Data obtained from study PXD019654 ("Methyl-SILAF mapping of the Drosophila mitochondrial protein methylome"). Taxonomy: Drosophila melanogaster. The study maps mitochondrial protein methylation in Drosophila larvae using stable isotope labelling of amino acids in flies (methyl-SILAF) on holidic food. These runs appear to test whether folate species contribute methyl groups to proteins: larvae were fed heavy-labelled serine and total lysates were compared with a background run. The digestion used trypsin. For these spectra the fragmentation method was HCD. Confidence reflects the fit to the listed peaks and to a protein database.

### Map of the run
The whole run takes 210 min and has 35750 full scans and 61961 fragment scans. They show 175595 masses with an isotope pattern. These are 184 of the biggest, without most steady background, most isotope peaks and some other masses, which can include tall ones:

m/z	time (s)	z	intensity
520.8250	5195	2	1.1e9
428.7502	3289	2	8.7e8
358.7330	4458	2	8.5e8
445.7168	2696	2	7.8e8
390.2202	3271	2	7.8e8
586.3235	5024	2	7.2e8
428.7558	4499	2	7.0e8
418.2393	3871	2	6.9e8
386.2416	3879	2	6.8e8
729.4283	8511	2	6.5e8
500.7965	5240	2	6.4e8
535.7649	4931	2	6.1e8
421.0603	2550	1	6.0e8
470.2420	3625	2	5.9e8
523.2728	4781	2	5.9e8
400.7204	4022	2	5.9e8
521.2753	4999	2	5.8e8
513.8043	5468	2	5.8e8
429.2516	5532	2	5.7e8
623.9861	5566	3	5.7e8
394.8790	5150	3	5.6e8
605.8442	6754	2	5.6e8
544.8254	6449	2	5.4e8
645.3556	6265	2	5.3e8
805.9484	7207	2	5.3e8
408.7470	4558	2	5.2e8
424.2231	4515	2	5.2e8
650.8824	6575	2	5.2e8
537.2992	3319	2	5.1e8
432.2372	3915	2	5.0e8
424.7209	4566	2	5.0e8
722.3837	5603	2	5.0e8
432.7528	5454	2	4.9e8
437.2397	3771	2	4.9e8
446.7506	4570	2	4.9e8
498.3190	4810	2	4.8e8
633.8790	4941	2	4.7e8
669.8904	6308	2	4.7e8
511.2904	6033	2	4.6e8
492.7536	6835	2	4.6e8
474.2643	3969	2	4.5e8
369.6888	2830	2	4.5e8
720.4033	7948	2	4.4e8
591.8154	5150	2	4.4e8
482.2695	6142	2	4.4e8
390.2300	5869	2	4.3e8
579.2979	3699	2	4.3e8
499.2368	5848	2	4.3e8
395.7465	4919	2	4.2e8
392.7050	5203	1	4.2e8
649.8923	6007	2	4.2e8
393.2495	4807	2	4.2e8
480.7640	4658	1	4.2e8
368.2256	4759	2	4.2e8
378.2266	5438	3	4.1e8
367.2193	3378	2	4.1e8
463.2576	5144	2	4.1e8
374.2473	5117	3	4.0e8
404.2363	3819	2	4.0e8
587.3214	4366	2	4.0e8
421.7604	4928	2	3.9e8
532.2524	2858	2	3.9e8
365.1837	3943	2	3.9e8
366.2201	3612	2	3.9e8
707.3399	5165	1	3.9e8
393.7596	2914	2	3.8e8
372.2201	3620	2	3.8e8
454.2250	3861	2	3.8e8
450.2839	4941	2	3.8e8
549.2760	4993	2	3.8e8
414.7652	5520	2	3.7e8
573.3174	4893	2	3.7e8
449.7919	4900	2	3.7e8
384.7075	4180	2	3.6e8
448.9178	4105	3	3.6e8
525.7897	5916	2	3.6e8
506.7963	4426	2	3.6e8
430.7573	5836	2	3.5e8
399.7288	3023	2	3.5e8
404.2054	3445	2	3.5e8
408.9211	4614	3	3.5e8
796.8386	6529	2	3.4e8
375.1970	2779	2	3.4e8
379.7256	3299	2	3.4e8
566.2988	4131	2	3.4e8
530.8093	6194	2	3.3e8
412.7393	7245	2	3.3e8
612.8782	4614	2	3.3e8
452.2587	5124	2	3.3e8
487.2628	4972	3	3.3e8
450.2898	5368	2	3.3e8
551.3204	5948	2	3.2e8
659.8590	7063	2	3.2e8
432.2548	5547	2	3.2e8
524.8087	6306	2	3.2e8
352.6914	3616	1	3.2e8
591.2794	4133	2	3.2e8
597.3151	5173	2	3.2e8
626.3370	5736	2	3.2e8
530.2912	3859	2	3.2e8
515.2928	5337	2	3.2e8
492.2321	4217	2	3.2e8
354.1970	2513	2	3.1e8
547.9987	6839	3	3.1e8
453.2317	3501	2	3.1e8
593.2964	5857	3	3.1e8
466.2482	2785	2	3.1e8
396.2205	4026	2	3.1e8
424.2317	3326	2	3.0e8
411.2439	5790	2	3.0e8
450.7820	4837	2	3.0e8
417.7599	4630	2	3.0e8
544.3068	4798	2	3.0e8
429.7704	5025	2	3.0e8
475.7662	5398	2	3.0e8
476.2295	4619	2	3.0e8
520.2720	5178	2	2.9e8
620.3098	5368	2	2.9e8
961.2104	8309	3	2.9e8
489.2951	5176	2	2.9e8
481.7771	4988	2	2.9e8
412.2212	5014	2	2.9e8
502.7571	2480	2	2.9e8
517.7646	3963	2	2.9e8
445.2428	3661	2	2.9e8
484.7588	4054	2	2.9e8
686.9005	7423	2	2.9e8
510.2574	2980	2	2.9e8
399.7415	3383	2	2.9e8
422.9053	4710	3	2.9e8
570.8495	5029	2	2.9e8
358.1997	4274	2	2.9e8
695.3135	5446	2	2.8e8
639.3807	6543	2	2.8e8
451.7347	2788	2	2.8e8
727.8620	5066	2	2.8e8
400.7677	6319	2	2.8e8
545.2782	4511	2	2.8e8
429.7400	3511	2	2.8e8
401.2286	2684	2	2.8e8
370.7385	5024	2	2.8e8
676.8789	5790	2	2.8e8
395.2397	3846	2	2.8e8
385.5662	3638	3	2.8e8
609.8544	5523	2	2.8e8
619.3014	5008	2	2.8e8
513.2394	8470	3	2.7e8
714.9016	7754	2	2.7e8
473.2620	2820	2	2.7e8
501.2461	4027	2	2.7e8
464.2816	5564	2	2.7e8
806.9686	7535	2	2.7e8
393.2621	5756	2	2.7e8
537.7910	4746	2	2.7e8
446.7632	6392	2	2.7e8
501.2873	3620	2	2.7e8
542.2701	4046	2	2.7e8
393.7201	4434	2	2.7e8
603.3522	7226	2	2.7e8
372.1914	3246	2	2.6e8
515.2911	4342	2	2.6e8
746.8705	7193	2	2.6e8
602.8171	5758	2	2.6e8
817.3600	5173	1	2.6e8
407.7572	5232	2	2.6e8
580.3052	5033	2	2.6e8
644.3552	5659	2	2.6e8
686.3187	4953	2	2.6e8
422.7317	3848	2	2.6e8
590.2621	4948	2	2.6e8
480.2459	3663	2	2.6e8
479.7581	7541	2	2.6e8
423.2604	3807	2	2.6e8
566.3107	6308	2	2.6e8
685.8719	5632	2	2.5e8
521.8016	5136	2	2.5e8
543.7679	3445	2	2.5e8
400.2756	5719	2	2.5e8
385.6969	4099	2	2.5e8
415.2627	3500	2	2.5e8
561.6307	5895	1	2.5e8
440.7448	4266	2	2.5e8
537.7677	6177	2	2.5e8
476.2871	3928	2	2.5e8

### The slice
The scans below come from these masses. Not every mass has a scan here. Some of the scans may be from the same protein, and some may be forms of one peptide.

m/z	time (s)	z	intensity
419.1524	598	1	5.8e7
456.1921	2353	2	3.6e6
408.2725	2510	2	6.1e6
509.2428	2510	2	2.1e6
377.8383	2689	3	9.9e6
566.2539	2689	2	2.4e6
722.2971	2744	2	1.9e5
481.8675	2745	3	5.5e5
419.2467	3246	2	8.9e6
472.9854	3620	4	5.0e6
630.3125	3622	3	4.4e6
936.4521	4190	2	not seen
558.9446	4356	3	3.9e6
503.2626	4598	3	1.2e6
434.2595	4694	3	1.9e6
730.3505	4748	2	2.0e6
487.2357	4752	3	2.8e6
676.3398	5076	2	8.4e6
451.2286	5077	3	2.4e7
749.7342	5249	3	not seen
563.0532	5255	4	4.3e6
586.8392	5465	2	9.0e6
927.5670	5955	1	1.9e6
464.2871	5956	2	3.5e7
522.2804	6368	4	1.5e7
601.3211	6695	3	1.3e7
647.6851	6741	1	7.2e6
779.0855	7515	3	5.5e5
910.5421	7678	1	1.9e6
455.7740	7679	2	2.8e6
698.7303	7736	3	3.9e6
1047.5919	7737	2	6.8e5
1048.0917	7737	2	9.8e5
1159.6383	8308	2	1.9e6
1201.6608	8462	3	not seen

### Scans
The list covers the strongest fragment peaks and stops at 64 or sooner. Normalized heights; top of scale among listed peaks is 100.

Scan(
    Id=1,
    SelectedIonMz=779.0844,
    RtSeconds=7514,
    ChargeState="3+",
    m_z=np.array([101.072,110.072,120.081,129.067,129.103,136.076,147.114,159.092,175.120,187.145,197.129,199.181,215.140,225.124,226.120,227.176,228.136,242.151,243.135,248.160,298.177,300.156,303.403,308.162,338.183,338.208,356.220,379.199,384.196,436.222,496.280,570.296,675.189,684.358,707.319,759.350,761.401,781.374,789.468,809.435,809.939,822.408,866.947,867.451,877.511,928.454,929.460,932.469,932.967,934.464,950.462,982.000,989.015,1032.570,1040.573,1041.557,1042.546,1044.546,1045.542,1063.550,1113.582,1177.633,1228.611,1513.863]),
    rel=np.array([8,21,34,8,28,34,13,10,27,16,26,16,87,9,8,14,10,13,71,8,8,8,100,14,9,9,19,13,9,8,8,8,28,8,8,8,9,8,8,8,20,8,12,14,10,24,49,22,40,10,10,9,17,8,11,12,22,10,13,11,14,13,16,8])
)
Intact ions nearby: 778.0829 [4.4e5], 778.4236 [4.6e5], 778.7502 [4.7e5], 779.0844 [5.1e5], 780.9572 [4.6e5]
Explained peaks: 147.11 y1+ +K, 248.16 y2+ +T, 379.20 y3+ +M, 436.22 y4+ +G, 822.41 y8+, 950.46 y9+ +Q, 1063.55 y10+ +I, 215.14 b2+ +IT, 1045.54 b9+, 129.10 y1-H2O+, 932.47 y9-H2O+, 197.13 b2-H2O+, 298.18 b3-H2O+, 187.15 a2+, 228.14 internal GIG, 356.22 internal Q[+0.9840]LI, 101.07 imm. Q
Top candidate: ITTDKPLM[+15.9949]Q[+0.9840]LIIQDTGIGMTK picked at isotope +1
Match confidence: low
Not ruled out: ITTDKPLM[+15.9949]QLIIQDTGIGMTK picked at isotope +2 - very low
The 1 Da shift has two readings: isotope or deamidation.

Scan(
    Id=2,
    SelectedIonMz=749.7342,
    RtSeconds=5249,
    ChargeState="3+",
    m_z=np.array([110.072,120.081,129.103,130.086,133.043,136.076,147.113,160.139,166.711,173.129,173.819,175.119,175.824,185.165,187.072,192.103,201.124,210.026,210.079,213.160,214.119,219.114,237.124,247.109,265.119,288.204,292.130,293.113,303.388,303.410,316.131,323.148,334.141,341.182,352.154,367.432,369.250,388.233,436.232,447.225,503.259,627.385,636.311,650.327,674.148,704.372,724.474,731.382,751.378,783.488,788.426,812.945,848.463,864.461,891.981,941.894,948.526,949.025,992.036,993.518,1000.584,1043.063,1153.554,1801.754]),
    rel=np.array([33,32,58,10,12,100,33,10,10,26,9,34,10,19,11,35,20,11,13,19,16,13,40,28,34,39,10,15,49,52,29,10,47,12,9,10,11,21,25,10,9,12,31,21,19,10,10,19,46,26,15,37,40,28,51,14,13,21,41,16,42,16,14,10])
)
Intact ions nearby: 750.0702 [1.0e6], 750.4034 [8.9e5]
Explained peaks: 175.12 y1+ +R, 288.20 y2+ +I, 627.39 y5+ +PLE, 783.49 y6+ +R, 812.95 y15++, 848.46 y16++ +A, 891.98 y17++ +S, 948.53 y18++ +L, 992.04 y19++ +S, 265.12 b2+ +YT, 352.15 b3+ +S, 247.11 b2-H2O+, 334.14 b3-H2O+, 447.23 b4-H2O+, 237.12 a2+, 136.08 imm. Y, 949.03 y18++ isotope
Top candidate: YTSLSAGGENLAGKDRPLEIR
Match confidence: high
Not ruled out: -

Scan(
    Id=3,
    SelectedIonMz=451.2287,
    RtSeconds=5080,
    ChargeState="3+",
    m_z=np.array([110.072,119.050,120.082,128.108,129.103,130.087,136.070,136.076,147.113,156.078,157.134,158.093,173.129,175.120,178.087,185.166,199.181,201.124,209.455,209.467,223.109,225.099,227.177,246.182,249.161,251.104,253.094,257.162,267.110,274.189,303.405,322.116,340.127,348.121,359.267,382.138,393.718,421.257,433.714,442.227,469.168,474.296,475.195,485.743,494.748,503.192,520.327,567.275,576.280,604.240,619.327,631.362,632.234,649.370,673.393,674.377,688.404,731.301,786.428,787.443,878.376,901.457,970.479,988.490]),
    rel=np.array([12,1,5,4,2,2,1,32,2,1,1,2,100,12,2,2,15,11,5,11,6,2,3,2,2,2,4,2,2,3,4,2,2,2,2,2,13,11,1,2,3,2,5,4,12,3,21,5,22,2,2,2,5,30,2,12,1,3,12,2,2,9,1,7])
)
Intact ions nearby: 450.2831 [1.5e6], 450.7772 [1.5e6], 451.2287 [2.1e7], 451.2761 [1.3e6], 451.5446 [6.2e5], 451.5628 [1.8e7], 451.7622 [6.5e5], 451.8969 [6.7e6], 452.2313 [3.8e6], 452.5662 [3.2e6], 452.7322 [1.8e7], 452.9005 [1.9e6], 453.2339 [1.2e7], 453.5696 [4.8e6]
Explained peaks: 175.12 y1+ +R, 274.19 y2+ +V, 421.26 y3+ +F, 520.33 y4+ +V, 649.37 y5+ +E, 786.43 y6+ +H, 393.72 y6++, 901.46 y7+ +D, 988.49 y8+ +S, 494.75 y8++, 576.28 y9++ +Y, 201.12 b2+ +SL, 158.09 y1-NH3+, 257.16 y2-NH3+, 631.36 y5-H2O+, 442.23 y7-H2O++, 970.48 y8-H2O+, 485.74 y8-H2O++, 567.28 y9-H2O++, 173.13 a2+, 223.11 internal YS-CO, 225.10 internal DH-CO, 251.10 internal YS, 253.09 internal DH, 267.11 internal HE, 322.12 internal SDH-H2O, 340.13 internal SDH, 382.14 internal DHE, 469.17 internal SDHE, 503.19 internal YSDH, 110.07 imm. H, 120.08 imm. F, 136.08 imm. Y
Top candidate: SLYSDHEVFVR
Match confidence: very high
Not ruled out: -

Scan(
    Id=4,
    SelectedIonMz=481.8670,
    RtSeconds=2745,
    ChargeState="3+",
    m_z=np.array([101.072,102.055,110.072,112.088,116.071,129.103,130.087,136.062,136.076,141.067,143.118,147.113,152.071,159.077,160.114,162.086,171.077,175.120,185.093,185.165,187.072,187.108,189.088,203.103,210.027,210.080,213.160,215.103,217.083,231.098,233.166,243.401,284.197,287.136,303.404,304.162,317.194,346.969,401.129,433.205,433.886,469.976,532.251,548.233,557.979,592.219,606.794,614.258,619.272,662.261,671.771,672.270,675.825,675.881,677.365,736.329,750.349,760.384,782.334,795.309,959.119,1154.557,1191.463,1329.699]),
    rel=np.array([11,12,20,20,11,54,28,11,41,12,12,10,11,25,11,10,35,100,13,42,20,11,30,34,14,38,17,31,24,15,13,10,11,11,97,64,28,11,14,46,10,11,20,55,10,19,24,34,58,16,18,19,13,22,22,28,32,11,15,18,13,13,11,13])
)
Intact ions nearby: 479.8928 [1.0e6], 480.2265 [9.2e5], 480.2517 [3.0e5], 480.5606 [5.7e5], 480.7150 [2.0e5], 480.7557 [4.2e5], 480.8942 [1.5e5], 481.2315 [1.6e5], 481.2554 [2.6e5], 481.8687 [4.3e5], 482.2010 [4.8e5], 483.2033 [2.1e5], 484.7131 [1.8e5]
Explained peaks: 175.12 y1+ +R, 304.16 y2+ +E, 433.21 y3+ +E, 548.23 y4+ +D, 619.27 y5+ +A, 782.33 y6+ +Y, 614.26 y9++ +C[+57.0215]RE, 671.77 y10++ +D, 217.08 b2+ +TD, 662.26 b5+ +C[+57.0215]RE, 287.14 y2-NH3+, 189.09 a2+, 102.06 imm. E, 112.09 imm. R-NH3, 136.08 imm. Y, 672.27 y10++ isotope
Top candidate: TDC[+57.0215]REYADEER
Match confidence: very high
Not ruled out: -

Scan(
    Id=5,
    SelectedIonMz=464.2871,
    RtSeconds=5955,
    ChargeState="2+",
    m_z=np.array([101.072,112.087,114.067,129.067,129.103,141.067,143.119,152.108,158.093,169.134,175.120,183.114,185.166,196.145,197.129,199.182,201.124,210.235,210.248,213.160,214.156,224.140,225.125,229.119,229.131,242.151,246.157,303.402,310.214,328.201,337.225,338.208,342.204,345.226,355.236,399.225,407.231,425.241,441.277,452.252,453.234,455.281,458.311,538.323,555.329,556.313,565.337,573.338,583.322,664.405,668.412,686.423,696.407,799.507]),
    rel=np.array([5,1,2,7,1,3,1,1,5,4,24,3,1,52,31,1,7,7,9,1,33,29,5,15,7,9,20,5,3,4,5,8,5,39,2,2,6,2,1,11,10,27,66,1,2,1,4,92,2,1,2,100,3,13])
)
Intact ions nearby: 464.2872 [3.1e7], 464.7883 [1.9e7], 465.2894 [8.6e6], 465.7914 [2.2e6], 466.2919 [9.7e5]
Explained peaks: 175.12 y1+ +R, 246.16 y2+ +A, 345.23 y3+ +V, 458.31 y4+ +I, 573.34 y5+ +D, 686.42 y6+ +L, 799.51 y7+ +L, 242.15 b2+ +QL, 355.24 b3+ +L, 158.09 y1-NH3+, 229.13 y2-NH3+, 328.20 y3-NH3+, 555.33 y5-H2O+, 556.31 y5-NH3+, 668.41 y6-H2O+, 224.14 b2-H2O+, 225.13 b2-NH3+, 337.23 b3-H2O+, 338.21 b3-NH3+, 452.25 b4-H2O+, 453.23 b4-NH3+, 565.34 b5-H2O+, 664.41 b6-H2O+, 101.07 a1+, 214.16 a2+, 455.28 precursor-H2O++, 185.17 internal IV-CO, 201.12 internal LD-CO, 213.16 internal IV, 229.12 internal LD, 342.20 internal LLD, 399.23 internal DIVA, 112.09 imm. R-NH3
Top candidate: QLLDIVAR
Match confidence: very high
Not ruled out: -

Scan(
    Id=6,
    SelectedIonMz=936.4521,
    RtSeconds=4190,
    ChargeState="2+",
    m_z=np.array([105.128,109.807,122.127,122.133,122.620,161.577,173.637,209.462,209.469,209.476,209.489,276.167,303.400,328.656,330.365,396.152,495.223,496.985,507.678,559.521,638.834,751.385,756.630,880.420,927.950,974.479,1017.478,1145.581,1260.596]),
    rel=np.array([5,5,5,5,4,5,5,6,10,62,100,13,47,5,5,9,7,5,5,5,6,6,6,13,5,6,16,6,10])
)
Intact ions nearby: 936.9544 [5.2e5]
Explained peaks: 276.17 y2+ +TR, 751.39 y6+, 880.42 y7+ +E, 1017.48 y8+ +H, 1145.58 y9+ +K, 1260.60 y10+ +D, 396.15 b5-H2O+, 495.22 b6-H2O+, 974.48 b10-H2O+, 927.95 precursor-NH3++
Top candidate: [-17.0265]-QASGSVVDKHEFQAETR
Match confidence: high
Not ruled out: -

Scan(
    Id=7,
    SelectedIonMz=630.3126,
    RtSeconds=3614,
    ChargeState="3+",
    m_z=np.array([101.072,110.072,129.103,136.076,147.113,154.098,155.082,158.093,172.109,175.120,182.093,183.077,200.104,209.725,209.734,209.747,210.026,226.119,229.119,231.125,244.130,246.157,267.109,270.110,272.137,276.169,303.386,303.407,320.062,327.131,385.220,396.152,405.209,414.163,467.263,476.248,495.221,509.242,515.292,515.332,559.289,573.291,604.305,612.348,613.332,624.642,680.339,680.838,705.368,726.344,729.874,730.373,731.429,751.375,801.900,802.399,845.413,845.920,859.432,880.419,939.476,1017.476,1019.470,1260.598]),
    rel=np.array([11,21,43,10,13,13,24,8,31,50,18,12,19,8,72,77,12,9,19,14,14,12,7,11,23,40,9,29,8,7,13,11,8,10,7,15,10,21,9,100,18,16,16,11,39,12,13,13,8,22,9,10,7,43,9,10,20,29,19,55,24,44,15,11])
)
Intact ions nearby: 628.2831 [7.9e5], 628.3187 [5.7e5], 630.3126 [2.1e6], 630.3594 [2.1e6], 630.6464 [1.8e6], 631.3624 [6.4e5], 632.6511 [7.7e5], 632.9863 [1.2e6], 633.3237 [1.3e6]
Compared with scan 6, the neutral mass is about 17.03 Da heavier. Shared peaks include that scan's y2+, y6+, y7+, y8+ and y10+.
Explained peaks: 175.12 y1+ +R, 276.17 y2+ +T, 405.21 y3+ +E, 476.25 y4+ +A, 604.31 y5+ +Q, 751.38 y6+ +F, 880.42 y7+ +E, 1017.48 y8+ +H, 509.24 y8++, 573.29 y9++ +K, 1260.60 y10+ +D, 680.34 y11++ +V, 729.87 y12++ +V, 801.90 y14++ +GS, 845.41 y15++ +S, 200.10 b2+ +QA, 158.09 y1-NH3+, 182.09 b2-H2O+, 183.08 b2-NH3+, 270.11 b3-NH3+, 327.13 b4-NH3+, 414.16 b5-NH3+, 726.34 b8-H2O+, 101.07 a1+, 172.11 a2+, 624.64 precursor-NH3+++, 244.13 internal DK, 267.11 internal HE, 110.07 imm. H, 680.84 y11++ isotope, 730.37 y12++ isotope, 802.40 y14++ isotope, 845.92 y15++ isotope
Top candidate: QASGSVVDKHEFQAETR
Match confidence: very high
Not ruled out: -

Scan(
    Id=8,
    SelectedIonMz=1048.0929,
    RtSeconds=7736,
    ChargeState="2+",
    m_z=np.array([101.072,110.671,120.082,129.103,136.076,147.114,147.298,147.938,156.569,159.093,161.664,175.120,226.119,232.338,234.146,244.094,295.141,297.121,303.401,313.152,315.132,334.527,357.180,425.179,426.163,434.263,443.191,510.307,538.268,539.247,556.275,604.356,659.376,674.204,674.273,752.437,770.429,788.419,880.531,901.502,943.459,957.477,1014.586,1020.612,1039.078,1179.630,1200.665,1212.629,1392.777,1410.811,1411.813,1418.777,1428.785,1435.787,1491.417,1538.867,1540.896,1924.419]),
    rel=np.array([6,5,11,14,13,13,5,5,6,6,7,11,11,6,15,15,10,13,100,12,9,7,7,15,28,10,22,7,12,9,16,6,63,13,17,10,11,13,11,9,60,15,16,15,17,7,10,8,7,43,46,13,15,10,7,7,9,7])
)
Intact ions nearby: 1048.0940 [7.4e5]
Explained peaks: 147.11 y1+ +K, 234.15 y2+ +S, 434.26 y4+ +SI, 659.38 y6+ +PQ, 788.42 y7+ +E, 901.50 y8+ +L, 1014.59 y9+ +L, 1200.67 y10+ +W, 1410.81 y12+ +PL, 443.19 b4+, 556.28 b5+ +I, 129.10 y1-H2O+, 297.12 b3-NH3+, 425.18 b4-H2O+, 426.16 b4-NH3+, 538.27 b5-H2O+, 539.25 b5-NH3+, 1418.78 b12-NH3+, 101.07 a1+, 1039.08 precursor-NH3++, 226.12 internal PQ, 244.09 internal NE, 295.14 internal PQS-H2O, 313.15 internal PQS, 315.13 internal ANE, 357.18 internal NEI, 510.31 internal PLWL, 752.44 internal PLWLLE, 159.09 imm. W, 1411.81 y12+ isotope
Top candidate: QANEIKPLWLLEPQSISK picked at isotope +1
Match confidence: very high
Not ruled out: -

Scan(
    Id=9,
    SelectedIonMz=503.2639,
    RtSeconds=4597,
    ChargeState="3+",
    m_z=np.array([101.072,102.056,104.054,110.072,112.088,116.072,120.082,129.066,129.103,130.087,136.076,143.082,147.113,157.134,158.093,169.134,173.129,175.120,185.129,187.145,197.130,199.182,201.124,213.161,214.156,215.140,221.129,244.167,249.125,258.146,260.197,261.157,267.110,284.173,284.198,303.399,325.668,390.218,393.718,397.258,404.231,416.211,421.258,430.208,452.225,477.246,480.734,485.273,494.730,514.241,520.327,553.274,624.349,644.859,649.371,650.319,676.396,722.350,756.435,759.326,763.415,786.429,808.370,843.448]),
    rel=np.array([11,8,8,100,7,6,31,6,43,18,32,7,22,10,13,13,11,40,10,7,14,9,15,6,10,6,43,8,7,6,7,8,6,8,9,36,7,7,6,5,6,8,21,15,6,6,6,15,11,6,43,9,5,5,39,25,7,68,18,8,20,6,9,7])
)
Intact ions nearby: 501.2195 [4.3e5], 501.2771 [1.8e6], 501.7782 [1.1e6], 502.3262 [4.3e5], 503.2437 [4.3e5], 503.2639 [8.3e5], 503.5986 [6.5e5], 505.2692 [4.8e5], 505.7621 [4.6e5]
Relative to scan 3, the neutral mass is about 156.11 Da heavier. Recurring here: scan 3's y1+, y3+, y4+, y5+, y6+ and y6++.
Explained peaks: 175.12 y1+ +R, 421.26 y3+ +FV, 520.33 y4+ +V, 649.37 y5+ +E, 786.43 y6+ +H, 393.72 y6++, 722.35 b6+, 430.21 b7++ +H, 494.73 b8++ +E, 158.09 y1-NH3+, 404.23 y3-NH3+, 173.13 internal SL-CO, 201.12 internal SL, 267.11 internal HE, 102.06 imm. E, 110.07 imm. H, 112.09 imm. R-NH3, 120.08 imm. F, 136.08 imm. Y
Top candidate: RSLYSDHEVFVR
Match confidence: high
Not ruled out: -

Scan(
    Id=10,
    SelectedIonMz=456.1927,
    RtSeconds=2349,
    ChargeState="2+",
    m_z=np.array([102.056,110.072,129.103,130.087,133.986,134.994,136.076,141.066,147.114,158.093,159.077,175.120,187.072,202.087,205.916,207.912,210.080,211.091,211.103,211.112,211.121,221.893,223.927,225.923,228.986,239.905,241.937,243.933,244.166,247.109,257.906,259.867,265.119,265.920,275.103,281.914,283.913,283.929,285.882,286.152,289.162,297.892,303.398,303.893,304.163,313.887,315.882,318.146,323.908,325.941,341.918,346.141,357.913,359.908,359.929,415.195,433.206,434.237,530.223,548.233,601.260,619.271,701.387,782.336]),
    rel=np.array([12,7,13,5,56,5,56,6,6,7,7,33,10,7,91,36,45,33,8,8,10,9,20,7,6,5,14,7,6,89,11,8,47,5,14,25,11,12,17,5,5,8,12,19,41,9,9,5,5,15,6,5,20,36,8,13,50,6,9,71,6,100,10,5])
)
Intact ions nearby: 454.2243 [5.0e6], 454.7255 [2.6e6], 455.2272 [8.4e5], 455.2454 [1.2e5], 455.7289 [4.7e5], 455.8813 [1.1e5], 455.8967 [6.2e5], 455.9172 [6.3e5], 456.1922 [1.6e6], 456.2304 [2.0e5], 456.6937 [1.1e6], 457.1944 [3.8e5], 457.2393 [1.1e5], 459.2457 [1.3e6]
Against scan 4, this peptide measures about 532.21 Da lighter. Shared peaks include that scan's y1+, y2+, y3+, y4+, y5+ and y6+.
Explained peaks: 175.12 y1+ +R, 304.16 y2+ +E, 433.21 y3+ +E, 548.23 y4+ +D, 619.27 y5+ +A, 782.34 y6+ +Y, 158.09 y1-NH3+, 286.15 y2-H2O+, 415.20 y3-H2O+, 530.22 y4-H2O+, 601.26 y5-H2O+, 275.10 b2-H2O+, 346.14 b3-H2O+, 102.06 a1+, 265.12 a2+, 136.08 imm. Y
Top candidate: EYADEER
Match confidence: very high
Not ruled out: -

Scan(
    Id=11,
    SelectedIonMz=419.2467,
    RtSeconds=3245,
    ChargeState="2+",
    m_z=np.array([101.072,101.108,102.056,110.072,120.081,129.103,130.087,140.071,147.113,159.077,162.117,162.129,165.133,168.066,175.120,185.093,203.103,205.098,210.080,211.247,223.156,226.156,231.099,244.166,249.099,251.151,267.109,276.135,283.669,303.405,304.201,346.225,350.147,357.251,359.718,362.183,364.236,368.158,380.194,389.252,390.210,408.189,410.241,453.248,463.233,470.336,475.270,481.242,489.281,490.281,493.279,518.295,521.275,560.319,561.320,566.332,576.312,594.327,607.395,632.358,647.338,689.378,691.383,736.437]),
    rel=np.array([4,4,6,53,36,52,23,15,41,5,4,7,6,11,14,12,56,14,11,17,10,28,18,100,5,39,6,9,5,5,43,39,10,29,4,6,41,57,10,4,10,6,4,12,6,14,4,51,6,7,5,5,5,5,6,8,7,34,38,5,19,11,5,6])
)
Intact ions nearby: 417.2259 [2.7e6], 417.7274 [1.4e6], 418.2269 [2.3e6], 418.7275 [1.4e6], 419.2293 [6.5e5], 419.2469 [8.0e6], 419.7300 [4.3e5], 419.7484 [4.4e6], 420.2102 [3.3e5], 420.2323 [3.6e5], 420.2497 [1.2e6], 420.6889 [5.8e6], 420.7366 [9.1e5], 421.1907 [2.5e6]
Explained peaks: 147.11 y1+ +K, 244.17 y2+ +P, 357.25 y3+ +L, 470.34 y4+ +L, 607.40 y5+ +H, 304.20 y5++, 736.44 y6+ +E, 231.10 b2+ +TE, 368.16 b3+ +H, 481.24 b4+ +L, 594.33 b5+ +L, 691.38 b6+ +P, 129.10 y1-H2O+, 130.09 y1-NH3+, 226.16 y2-H2O+, 359.72 y6-H2O++, 350.15 b3-H2O+, 463.23 b4-H2O+, 576.31 b5-H2O+, 203.10 a2+, 453.25 a4+, 566.33 a5+, 410.24 precursor-H2O++, 223.16 internal HL-CO, 249.10 internal EH-H2O, 251.15 internal HL, 267.11 internal EH, 362.18 internal EHL-H2O, 364.24 internal HLL, 380.19 internal EHL, 493.28 internal EHLL, 101.11 imm. K, 102.06 imm. E, 110.07 imm. H
Top candidate: TEHLLPK
Match confidence: very high
Not ruled out: -
Another precursor seems to contribute: FGAAVGASR, 2+, precursor 418.23. Ions: 175.12 y1+, 205.10 b2+, 276.14 b3+, 390.21 y4+, 489.28 y5+, 560.32 y6+

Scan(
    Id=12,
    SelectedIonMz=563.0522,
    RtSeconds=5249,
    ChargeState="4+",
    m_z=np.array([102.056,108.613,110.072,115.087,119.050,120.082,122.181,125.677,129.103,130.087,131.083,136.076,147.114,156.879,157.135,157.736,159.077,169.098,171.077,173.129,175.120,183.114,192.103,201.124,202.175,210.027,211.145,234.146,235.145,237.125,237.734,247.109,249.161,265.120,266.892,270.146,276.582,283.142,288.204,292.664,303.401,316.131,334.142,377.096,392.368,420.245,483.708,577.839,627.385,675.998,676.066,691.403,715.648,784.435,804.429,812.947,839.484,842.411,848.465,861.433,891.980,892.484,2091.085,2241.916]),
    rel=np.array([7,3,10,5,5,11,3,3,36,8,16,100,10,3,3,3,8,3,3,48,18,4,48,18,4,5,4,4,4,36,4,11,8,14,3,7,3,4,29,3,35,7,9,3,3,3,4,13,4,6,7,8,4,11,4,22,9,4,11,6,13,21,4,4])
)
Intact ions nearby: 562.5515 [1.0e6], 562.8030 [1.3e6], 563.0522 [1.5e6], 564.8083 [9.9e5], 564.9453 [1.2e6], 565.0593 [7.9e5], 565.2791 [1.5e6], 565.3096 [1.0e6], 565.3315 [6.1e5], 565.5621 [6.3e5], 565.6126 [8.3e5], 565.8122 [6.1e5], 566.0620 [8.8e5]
Explained peaks: 175.12 y1+ +R, 288.20 y2+ +I, 627.39 y5+ +PLE, 577.84 y10++, 691.40 y12++ +NL, 784.44 y14++ +GE, 812.95 y15++ +G, 848.47 y16++ +A, 891.98 y17++ +S, 265.12 b2+ +YT, 804.43 y15-NH3++, 247.11 b2-H2O+, 334.14 b3-H2O+, 237.13 a2+, 131.08 internal SA-CO, 159.08 internal SA, 173.13 internal SL-CO, 183.11 internal SL-H2O, 201.12 internal SL, 211.15 internal PL, 102.06 imm. E, 136.08 imm. Y, 892.48 y17++ isotope
Top candidate: YTSLSAGGENLAGKDRPLEIR picked at isotope +2
Match confidence: very high
Not ruled out: -

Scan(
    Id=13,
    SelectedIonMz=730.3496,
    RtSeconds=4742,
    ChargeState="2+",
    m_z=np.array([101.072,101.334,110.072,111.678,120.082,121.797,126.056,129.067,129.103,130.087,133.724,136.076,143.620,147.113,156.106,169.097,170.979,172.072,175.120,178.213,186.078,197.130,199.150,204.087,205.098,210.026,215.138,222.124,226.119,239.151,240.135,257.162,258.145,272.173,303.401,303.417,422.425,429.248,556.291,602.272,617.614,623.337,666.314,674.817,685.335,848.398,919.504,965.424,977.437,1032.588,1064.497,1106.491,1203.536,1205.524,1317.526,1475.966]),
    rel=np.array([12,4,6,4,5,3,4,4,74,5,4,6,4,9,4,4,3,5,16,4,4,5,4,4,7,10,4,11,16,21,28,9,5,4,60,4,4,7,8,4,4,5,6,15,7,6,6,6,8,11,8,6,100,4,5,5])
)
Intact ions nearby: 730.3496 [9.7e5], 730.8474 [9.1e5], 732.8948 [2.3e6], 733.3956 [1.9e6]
Explained peaks: 175.12 y1+ +R, 556.29 y4+ +AFY, 685.34 y5+ +E, 848.40 y6+ +Y, 977.44 y7+ +E, 1106.49 y8+ +E, 1203.54 y9+ +P, 602.27 y9++, 257.16 b2+ +KQ, 239.15 b2-H2O+, 240.14 b2-NH3+, 101.07 imm. Q, 120.08 imm. F, 136.08 imm. Y
Top candidate: KQPEEYEAFYR
Match confidence: very high
Not ruled out: -

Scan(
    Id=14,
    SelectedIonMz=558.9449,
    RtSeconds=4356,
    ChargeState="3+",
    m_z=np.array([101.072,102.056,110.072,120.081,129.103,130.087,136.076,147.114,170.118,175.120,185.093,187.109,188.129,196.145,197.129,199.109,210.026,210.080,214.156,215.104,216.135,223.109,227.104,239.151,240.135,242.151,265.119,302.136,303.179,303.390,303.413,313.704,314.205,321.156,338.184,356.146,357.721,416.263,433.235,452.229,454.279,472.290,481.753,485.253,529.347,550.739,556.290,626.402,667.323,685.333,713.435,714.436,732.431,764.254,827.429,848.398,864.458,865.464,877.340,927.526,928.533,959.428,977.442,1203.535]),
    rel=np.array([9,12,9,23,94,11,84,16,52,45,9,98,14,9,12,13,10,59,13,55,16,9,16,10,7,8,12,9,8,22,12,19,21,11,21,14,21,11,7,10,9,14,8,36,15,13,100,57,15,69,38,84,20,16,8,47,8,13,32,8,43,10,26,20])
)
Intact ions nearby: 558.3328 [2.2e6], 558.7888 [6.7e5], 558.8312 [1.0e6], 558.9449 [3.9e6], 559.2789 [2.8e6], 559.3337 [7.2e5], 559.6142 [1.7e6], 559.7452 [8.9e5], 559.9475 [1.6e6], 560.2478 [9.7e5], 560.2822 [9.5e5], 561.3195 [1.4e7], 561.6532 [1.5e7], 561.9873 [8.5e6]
Relative to scan 13, the neutral mass is about 215.13 Da heavier. Shared peaks include scan 13's y1+, y4+, y5+, y6+, y7+ and y9+. Shifted by that mass: that scan's b2+ to 472.29 (b4+ here).
Explained peaks: 175.12 y1+ +R, 338.18 y2+ +Y, 485.25 y3+ +F, 556.29 y4+ +A, 685.33 y5+ +E, 848.40 y6+ +Y, 977.44 y7+ +E, 1203.54 y9+ +PE, 216.14 b2+ +SK, 472.29 b4+ +KQ, 827.43 b7+ +PEE, 321.16 y2-NH3+, 667.32 y5-H2O+, 959.43 y7-H2O+, 199.11 b2-NH3+, 454.28 b4-H2O+, 356.15 internal PEE, 101.07 imm. Q, 102.06 imm. E, 120.08 imm. F, 136.08 imm. Y
Top candidate: SKKQPEEYEAFYR
Match confidence: very high
Not ruled out: -

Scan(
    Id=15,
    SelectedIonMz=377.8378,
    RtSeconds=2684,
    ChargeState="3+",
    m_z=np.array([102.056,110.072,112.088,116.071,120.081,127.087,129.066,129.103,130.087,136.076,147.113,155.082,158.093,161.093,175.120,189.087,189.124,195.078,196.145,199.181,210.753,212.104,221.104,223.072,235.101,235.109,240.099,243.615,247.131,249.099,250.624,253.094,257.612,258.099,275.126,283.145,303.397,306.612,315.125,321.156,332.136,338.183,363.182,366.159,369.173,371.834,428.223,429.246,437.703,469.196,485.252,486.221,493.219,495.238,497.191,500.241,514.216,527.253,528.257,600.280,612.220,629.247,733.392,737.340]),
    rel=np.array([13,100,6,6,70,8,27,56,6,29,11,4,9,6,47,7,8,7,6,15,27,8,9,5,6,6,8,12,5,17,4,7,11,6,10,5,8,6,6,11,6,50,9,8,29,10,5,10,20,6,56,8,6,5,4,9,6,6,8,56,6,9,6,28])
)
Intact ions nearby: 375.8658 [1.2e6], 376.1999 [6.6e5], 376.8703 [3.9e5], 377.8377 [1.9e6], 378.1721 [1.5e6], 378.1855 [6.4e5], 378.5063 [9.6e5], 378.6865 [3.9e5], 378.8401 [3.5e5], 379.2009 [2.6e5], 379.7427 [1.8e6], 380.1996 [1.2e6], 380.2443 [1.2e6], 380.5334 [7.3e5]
Explained peaks: 175.12 y1+ +R, 338.18 y2+ +Y, 485.25 y3+ +F, 600.28 y4+ +D, 737.34 y5+ +H, 369.17 y5++, 437.70 y6++ +H, 158.09 y1-NH3+, 321.16 y2-NH3+, 493.22 y7-NH3++, 240.10 b2-H2O+, 514.22 b4-H2O+, 257.61 b4-H2O++, 629.25 b5-H2O+, 315.13 b5-H2O++, 102.06 a1+, 371.83 precursor-H2O+++, 247.13 internal HH-CO, 253.09 internal HD, 275.13 internal HH, 110.07 imm. H, 112.09 imm. R-NH3, 120.08 imm. F, 136.08 imm. Y
Top candidate: EQHHDFYR
Match confidence: very high
Not ruled out: -

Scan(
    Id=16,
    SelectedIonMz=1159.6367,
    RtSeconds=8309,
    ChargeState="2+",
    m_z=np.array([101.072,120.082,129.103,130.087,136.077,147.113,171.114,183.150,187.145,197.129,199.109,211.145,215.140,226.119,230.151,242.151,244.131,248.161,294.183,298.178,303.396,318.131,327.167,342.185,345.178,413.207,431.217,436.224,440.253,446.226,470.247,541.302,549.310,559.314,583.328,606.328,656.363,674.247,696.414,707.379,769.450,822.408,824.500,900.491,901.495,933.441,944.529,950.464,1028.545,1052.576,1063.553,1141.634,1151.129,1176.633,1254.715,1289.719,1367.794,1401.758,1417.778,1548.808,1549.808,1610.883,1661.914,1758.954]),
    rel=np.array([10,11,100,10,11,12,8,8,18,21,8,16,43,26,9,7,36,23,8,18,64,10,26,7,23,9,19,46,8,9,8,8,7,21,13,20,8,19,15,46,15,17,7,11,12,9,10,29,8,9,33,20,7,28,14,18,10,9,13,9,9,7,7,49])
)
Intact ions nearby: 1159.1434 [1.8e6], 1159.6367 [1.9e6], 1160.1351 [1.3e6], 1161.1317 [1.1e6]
Explained peaks: 147.11 y1+ +K, 248.16 y2+ +T, 436.22 y4+ +GM, 549.31 y5+ +I, 606.33 y6+ +G, 707.38 y7+ +T, 822.41 y8+ +D, 950.46 y9+ +Q, 1063.55 y10+ +I, 1176.63 y11+ +I, 1289.72 y12+ +L, 1417.78 y13+ +Q, 1548.81 y14+ +M, 1661.91 y15+ +L, 1758.95 y16+ +P, 215.14 b2+ +IT, 431.22 b4+ +TD, 559.31 b5+ +K, 656.36 b6+ +P, 769.45 b7+ +L, 900.49 b8+ +M, 1028.55 b9+ +Q, 1141.63 b10+ +L, 1254.72 b11+ +I, 1367.79 b12+ +I, 1610.88 b14+ +QD, 129.10 y1-H2O+, 130.09 y1-NH3+, 230.15 y2-H2O+, 933.44 y9-NH3+, 197.13 b2-H2O+, 298.18 b3-H2O+, 413.21 b4-H2O+, 541.30 b5-H2O+, 187.15 a2+, 171.11 internal GI, 183.15 internal PL-CO, 211.15 internal PL, 242.15 internal QL, 244.13 internal DK, 318.13 internal TTD, 327.17 internal TDK-H2O, 342.19 internal PLM, 345.18 internal TDK, 446.23 internal TTDK, 470.25 internal PLMQ, 583.33 internal PLMQL, 696.41 internal PLMQLI, 101.07 imm. Q, 901.50 b8+ isotope, 1549.81 y14+ isotope
Top candidate: ITTDKPLMQLIIQDTGIGMTK picked at isotope +1
Match confidence: very high
Not ruled out: -

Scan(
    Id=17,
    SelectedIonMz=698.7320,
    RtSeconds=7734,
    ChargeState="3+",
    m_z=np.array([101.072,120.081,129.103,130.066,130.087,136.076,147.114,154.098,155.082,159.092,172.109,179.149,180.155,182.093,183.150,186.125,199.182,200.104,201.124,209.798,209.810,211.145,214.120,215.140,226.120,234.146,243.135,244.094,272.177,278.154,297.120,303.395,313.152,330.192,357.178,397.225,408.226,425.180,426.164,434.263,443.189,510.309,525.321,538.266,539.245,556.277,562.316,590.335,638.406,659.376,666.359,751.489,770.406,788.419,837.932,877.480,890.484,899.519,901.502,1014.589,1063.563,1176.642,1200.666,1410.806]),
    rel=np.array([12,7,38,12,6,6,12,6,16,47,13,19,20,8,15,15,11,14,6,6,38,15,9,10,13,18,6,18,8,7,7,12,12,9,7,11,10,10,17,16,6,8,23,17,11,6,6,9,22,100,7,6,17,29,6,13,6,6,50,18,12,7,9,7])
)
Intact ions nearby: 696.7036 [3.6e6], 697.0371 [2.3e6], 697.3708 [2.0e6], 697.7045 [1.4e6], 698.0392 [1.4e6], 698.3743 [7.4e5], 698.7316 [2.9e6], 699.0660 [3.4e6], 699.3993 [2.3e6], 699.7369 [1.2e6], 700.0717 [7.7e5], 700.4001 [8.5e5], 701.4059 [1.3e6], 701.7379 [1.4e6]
Explained peaks: 147.11 y1+ +K, 234.15 y2+ +S, 434.26 y4+ +SI, 659.38 y6+ +PQ, 330.19 y6++, 788.42 y7+ +E, 901.50 y8+ +L, 1014.59 y9+ +L, 1200.67 y10+ +W, 1410.81 y12+ +PL, 200.10 b2+ +QA, 443.19 b4+ +NE, 556.28 b5+ +I, 129.10 y1-H2O+, 130.09 y1-NH3+, 770.41 y7-H2O+, 182.09 b2-H2O+, 297.12 b3-NH3+, 425.18 b4-H2O+, 426.16 b4-NH3+, 538.27 b5-H2O+, 539.25 b5-NH3+, 666.36 b6-H2O+, 877.48 b8-NH3+, 1063.56 b9-NH3+, 1176.64 b10-NH3+, 101.07 a1+, 172.11 a2+, 183.15 internal PL-CO, 201.12 internal SI, 211.15 internal PL, 215.14 internal EI-CO, 226.12 internal PQ, 243.14 internal EI, 244.09 internal NE, 313.15 internal PQS, 357.18 internal NEI, 397.23 internal PLW, 510.31 internal PLWL, 525.32 internal KPLW, 159.09 imm. W
Top candidate: QANEIKPLWLLEPQSISK
Match confidence: high
Not ruled out: -

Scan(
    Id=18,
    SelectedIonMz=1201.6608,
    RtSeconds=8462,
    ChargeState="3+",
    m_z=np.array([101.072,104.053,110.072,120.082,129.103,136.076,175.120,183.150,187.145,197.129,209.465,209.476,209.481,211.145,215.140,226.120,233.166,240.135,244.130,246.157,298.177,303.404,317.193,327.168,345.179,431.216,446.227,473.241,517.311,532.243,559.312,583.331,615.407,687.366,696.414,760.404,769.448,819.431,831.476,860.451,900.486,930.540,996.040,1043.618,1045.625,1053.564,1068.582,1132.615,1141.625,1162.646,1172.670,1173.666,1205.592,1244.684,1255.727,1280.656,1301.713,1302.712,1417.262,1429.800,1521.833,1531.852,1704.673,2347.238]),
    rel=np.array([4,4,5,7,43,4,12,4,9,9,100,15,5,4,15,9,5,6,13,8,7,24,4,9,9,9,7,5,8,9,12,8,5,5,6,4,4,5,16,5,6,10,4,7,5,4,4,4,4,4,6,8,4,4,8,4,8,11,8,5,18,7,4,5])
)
Explained peaks: 175.12 y1+ +R, 246.16 y2+ +A, 517.31 y5+ +GTI, 831.48 y8+ +SNL, 930.54 y9+ +V, 1043.62 y10+ +L, 1172.67 y11+ +E, 1301.71 y12+ +E, 1429.80 y13+ +K, 215.14 b2+ +IT, 431.22 b4+ +TD, 559.31 b5+ +K, 769.45 b7+ +PL, 900.49 b8+ +M, 1141.63 b10+ +QL, 197.13 b2-H2O+, 298.18 b3-H2O+, 187.15 a2+, 327.17 internal TDK-H2O, 345.18 internal TDK, 446.23 internal TTDK, 583.33 internal PLMQL, 696.41 internal PLMQLI, 101.07 imm. Q, 104.05 imm. M, 1173.67 y11+ isotope, 1302.71 y12+ isotope
Top candidate: ITTDKPLMQLIIQDTGIGMTKEELVSNLGTIAR picked at isotope +3
Match confidence: low
Not ruled out: ITTDKPLMQLIIQ[+0.9840]DTGIGMTKEELVSNLGTIAR picked at isotope +2 - very low
The 1 Da shift has two readings: isotope or deamidation.

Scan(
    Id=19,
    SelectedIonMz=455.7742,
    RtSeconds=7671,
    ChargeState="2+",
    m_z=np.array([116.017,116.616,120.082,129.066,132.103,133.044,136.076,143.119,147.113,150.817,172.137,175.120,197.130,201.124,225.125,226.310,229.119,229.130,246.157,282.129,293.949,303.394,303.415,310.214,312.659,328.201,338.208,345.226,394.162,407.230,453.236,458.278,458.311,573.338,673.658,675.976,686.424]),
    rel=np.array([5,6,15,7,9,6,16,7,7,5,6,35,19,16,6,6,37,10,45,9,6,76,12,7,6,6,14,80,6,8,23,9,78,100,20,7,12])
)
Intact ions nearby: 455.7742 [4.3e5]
Against scan 5, this peptide measures about 17.03 Da lighter. The peaks in common include scan 5's y1+, y2+, y3+, y4+, y5+ and y6+. Shifted by that mass: that scan's b2+ to 225.13, b3+ to 338.21.
Explained peaks: 175.12 y1+ +R, 246.16 y2+ +A, 345.23 y3+ +V, 458.31 y4+ +I, 573.34 y5+ +D, 686.42 y6+ +L, 225.13 b2+ +[-17.0265]-QL, 338.21 b3+ +L, 453.24 b4+ +D, 229.13 y2-NH3+, 328.20 y3-NH3+, 197.13 a2+, 310.21 a3+, 201.12 internal LD-CO, 229.12 internal LD
Top candidate: [-17.0265]-QLLDIVAR
Match confidence: very high
Not ruled out: -

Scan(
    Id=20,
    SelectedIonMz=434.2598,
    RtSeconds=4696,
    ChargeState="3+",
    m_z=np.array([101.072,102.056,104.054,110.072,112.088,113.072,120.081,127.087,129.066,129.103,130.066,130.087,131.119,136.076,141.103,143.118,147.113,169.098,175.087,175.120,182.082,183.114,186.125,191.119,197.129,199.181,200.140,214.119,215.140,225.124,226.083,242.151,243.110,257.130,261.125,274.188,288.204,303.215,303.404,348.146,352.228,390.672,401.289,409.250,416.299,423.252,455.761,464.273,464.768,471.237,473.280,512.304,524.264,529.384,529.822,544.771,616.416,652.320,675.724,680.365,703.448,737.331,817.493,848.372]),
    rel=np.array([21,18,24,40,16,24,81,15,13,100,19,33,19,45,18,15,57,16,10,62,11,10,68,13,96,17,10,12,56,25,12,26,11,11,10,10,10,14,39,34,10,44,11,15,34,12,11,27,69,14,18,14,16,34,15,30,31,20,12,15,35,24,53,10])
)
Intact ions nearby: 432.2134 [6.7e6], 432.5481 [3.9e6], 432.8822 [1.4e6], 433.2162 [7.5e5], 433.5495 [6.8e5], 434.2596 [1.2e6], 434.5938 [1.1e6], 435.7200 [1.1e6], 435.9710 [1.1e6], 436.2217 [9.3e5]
Explained peaks: 147.11 y1+ +K, 303.22 y2+ +R, 416.30 y3+ +I, 529.38 y4+ +L, 616.42 y5+ +S, 703.45 y6+ +S, 352.23 y6++, 817.49 y7+ +N, 409.25 y7++, 473.28 y8++ +Q, 529.82 y9++ +L, 129.10 y1-H2O+, 130.09 y1-NH3+, 200.14 y3-NH3++, 464.27 y8-H2O++, 464.77 y8-NH3++, 225.12 b2-H2O+, 102.06 a1+, 215.14 a2+, 101.07 imm. Q, 112.09 imm. R-NH3
Top candidate: ELLQNSSLIRK
Match confidence: very high
Not ruled out: -

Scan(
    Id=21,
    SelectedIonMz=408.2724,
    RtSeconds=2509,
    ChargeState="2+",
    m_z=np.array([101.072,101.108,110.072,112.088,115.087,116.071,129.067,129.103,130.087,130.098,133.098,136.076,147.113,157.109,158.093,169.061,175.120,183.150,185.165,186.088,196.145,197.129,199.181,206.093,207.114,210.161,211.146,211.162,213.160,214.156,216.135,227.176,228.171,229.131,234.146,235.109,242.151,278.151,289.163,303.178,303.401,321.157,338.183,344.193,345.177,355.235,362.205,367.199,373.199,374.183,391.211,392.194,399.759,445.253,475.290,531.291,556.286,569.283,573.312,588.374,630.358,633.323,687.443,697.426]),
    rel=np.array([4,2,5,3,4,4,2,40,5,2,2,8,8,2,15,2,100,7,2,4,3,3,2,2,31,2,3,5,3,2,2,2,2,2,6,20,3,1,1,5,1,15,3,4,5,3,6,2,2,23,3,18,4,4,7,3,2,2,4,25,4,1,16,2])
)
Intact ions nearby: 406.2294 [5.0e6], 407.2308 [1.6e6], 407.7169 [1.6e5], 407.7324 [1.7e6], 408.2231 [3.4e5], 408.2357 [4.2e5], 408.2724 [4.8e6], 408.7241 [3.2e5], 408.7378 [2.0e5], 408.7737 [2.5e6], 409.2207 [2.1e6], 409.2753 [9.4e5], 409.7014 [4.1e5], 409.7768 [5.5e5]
Explained peaks: 147.11 y1+ +K, 234.15 y2+ +S, 362.21 y3+ +Q, 475.29 y4+ +I, 588.37 y5+ +L, 687.44 y6+ +V, 228.17 b2+ +KV, 129.10 y1-H2O+, 130.09 y1-NH3+, 216.14 y2-H2O+, 344.19 y3-H2O+, 345.18 y3-NH3+, 210.16 b2-H2O+, 211.15 b2-NH3+, 101.11 a1+, 399.76 precursor-NH3++, 355.24 internal LIQ, 101.07 imm. Q
Top candidate: KVLIQSK
Match confidence: very high
Not ruled out: -

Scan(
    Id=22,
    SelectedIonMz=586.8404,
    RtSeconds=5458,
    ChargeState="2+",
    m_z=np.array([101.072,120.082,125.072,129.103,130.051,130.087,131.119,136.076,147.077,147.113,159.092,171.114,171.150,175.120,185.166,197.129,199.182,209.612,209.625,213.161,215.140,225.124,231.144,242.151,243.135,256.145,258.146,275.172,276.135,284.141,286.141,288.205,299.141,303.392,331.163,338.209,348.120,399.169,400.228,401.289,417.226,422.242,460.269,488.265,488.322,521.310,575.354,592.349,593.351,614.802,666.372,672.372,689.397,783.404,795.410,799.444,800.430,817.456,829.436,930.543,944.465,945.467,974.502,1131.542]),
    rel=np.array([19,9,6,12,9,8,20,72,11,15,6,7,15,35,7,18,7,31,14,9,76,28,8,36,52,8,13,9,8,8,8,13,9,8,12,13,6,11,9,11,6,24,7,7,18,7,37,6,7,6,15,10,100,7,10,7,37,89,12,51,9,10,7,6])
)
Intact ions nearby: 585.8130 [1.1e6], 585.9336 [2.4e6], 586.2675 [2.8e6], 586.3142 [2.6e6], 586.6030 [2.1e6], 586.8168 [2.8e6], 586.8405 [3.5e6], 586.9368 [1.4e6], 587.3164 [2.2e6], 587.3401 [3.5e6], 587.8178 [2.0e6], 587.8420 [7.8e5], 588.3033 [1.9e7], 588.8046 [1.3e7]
Compared with scan 20, this peptide measures about 128.09 Da lighter. Shifted by that mass: scan 20's y2+ to 175.12 (y1+ here), y3+ to 288.21 (y2+ here), y4+ to 401.29 (y3+ here), y5+ to 488.32 (y4+ here), y6+ to 575.35 (y5+ here).
Explained peaks: 175.12 y1+ +R, 288.21 y2+ +I, 401.29 y3+ +L, 488.32 y4+ +S, 575.35 y5+ +S, 689.40 y6+ +N, 817.46 y7+ +Q, 930.54 y8+ +L, 243.14 b2+ +EL, 672.37 y6-NH3+, 799.44 y7-H2O+, 800.43 y7-NH3+, 400.23 y7-H2O++, 225.12 b2-H2O+, 338.21 b3-H2O+, 215.14 a2+, 242.15 internal LQ, 101.07 imm. Q
Top candidate: ELLQNSSLIR
Match confidence: very high
Not ruled out: -

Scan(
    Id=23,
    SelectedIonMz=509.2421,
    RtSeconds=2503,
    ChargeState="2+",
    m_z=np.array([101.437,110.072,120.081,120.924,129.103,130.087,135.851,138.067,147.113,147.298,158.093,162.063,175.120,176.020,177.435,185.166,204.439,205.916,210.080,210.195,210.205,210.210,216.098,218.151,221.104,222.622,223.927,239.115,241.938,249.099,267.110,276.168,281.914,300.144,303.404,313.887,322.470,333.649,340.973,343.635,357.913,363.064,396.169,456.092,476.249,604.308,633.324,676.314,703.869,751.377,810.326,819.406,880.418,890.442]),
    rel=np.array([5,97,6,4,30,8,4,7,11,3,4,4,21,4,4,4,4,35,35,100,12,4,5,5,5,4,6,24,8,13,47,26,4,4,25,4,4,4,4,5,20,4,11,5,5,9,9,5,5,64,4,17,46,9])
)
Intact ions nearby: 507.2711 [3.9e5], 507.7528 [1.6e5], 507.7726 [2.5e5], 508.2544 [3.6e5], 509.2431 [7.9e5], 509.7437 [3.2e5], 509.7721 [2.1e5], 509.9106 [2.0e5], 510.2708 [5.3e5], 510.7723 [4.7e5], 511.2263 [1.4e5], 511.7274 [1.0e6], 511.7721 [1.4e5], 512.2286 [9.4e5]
Relative to scan 7, the neutral mass is about 871.45 Da lighter. The peaks in common include scan 7's y1+, y2+, y4+, y5+, y6+ and y7+.
Explained peaks: 175.12 y1+ +R, 276.17 y2+ +T, 476.25 y4+ +AE, 604.31 y5+ +Q, 751.38 y6+ +F, 880.42 y7+ +E, 267.11 b2+ +HE, 158.09 y1-NH3+, 249.10 b2-H2O+, 396.17 b3-H2O+, 239.12 a2+, 110.07 imm. H, 120.08 imm. F
Top candidate: HEFQAETR
Match confidence: very high
Not ruled out: -

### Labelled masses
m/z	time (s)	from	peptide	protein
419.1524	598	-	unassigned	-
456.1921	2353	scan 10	EYADEER	Trap1
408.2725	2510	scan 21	KVLIQSK	Trap1
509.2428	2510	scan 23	HEFQAETR	Trap1
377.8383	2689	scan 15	EQHHDFYR	Trap1
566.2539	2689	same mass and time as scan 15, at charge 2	EQHHDFYR	Trap1
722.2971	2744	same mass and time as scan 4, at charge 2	TDC[+57.0215]REYADEER	Trap1
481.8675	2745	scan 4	TDC[+57.0215]REYADEER	Trap1
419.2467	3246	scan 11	TEHLLPK	Trap1
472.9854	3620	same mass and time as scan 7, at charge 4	QASGSVVDKHEFQAETR	Trap1
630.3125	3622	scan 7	QASGSVVDKHEFQAETR	Trap1
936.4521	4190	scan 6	[-17.0265]-QASGSVVDKHEFQAETR	Trap1
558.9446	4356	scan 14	SKKQPEEYEAFYR	Trap1
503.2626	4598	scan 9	RSLYSDHEVFVR	Trap1
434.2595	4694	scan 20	ELLQNSSLIRK	Trap1
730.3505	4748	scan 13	KQPEEYEAFYR	Trap1
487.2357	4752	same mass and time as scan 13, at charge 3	KQPEEYEAFYR	Trap1
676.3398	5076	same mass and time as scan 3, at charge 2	SLYSDHEVFVR	Trap1
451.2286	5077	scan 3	SLYSDHEVFVR	Trap1
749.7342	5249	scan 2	YTSLSAGGENLAGKDRPLEIR	Trap1
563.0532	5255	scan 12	YTSLSAGGENLAGKDRPLEIR picked at isotope +2	Trap1
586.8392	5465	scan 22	ELLQNSSLIR	Trap1
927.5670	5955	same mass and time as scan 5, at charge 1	QLLDIVAR	Trap1
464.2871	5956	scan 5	QLLDIVAR	Trap1
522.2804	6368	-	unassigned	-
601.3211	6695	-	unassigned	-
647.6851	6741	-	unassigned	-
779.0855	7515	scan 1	ITTDKPLM[+15.9949]Q[+0.9840]LIIQDTGIGMTK picked at isotope +1 (uncertain)	Trap1
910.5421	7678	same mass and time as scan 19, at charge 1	[-17.0265]-QLLDIVAR	Trap1
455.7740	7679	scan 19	[-17.0265]-QLLDIVAR	Trap1
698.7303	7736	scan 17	QANEIKPLWLLEPQSISK	Trap1
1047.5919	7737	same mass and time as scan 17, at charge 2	QANEIKPLWLLEPQSISK	Trap1
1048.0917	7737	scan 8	QANEIKPLWLLEPQSISK picked at isotope +1	Trap1
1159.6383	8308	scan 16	ITTDKPLMQLIIQDTGIGMTK picked at isotope +1	Trap1
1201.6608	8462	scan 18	ITTDKPLMQLIIQDTGIGMTKEELVSNLGTIAR picked at isotope +3 (uncertain)	Trap1

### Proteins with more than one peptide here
- Scans 1, 2, 3, 4, 5, 6, 7, 8, 9, 10, 11, 12, 13, 14, 15, 16, 17, 18, 19, 20, 21, 22 and 23: 18 peptides of Heat shock protein 75 kDa, mitochondrial (Trap1, A1Z6L9). These scans cover residues 57-92, 107-160, 247-257, 279-304, 357-370, 391-401 and 418-430 of its 691 residues.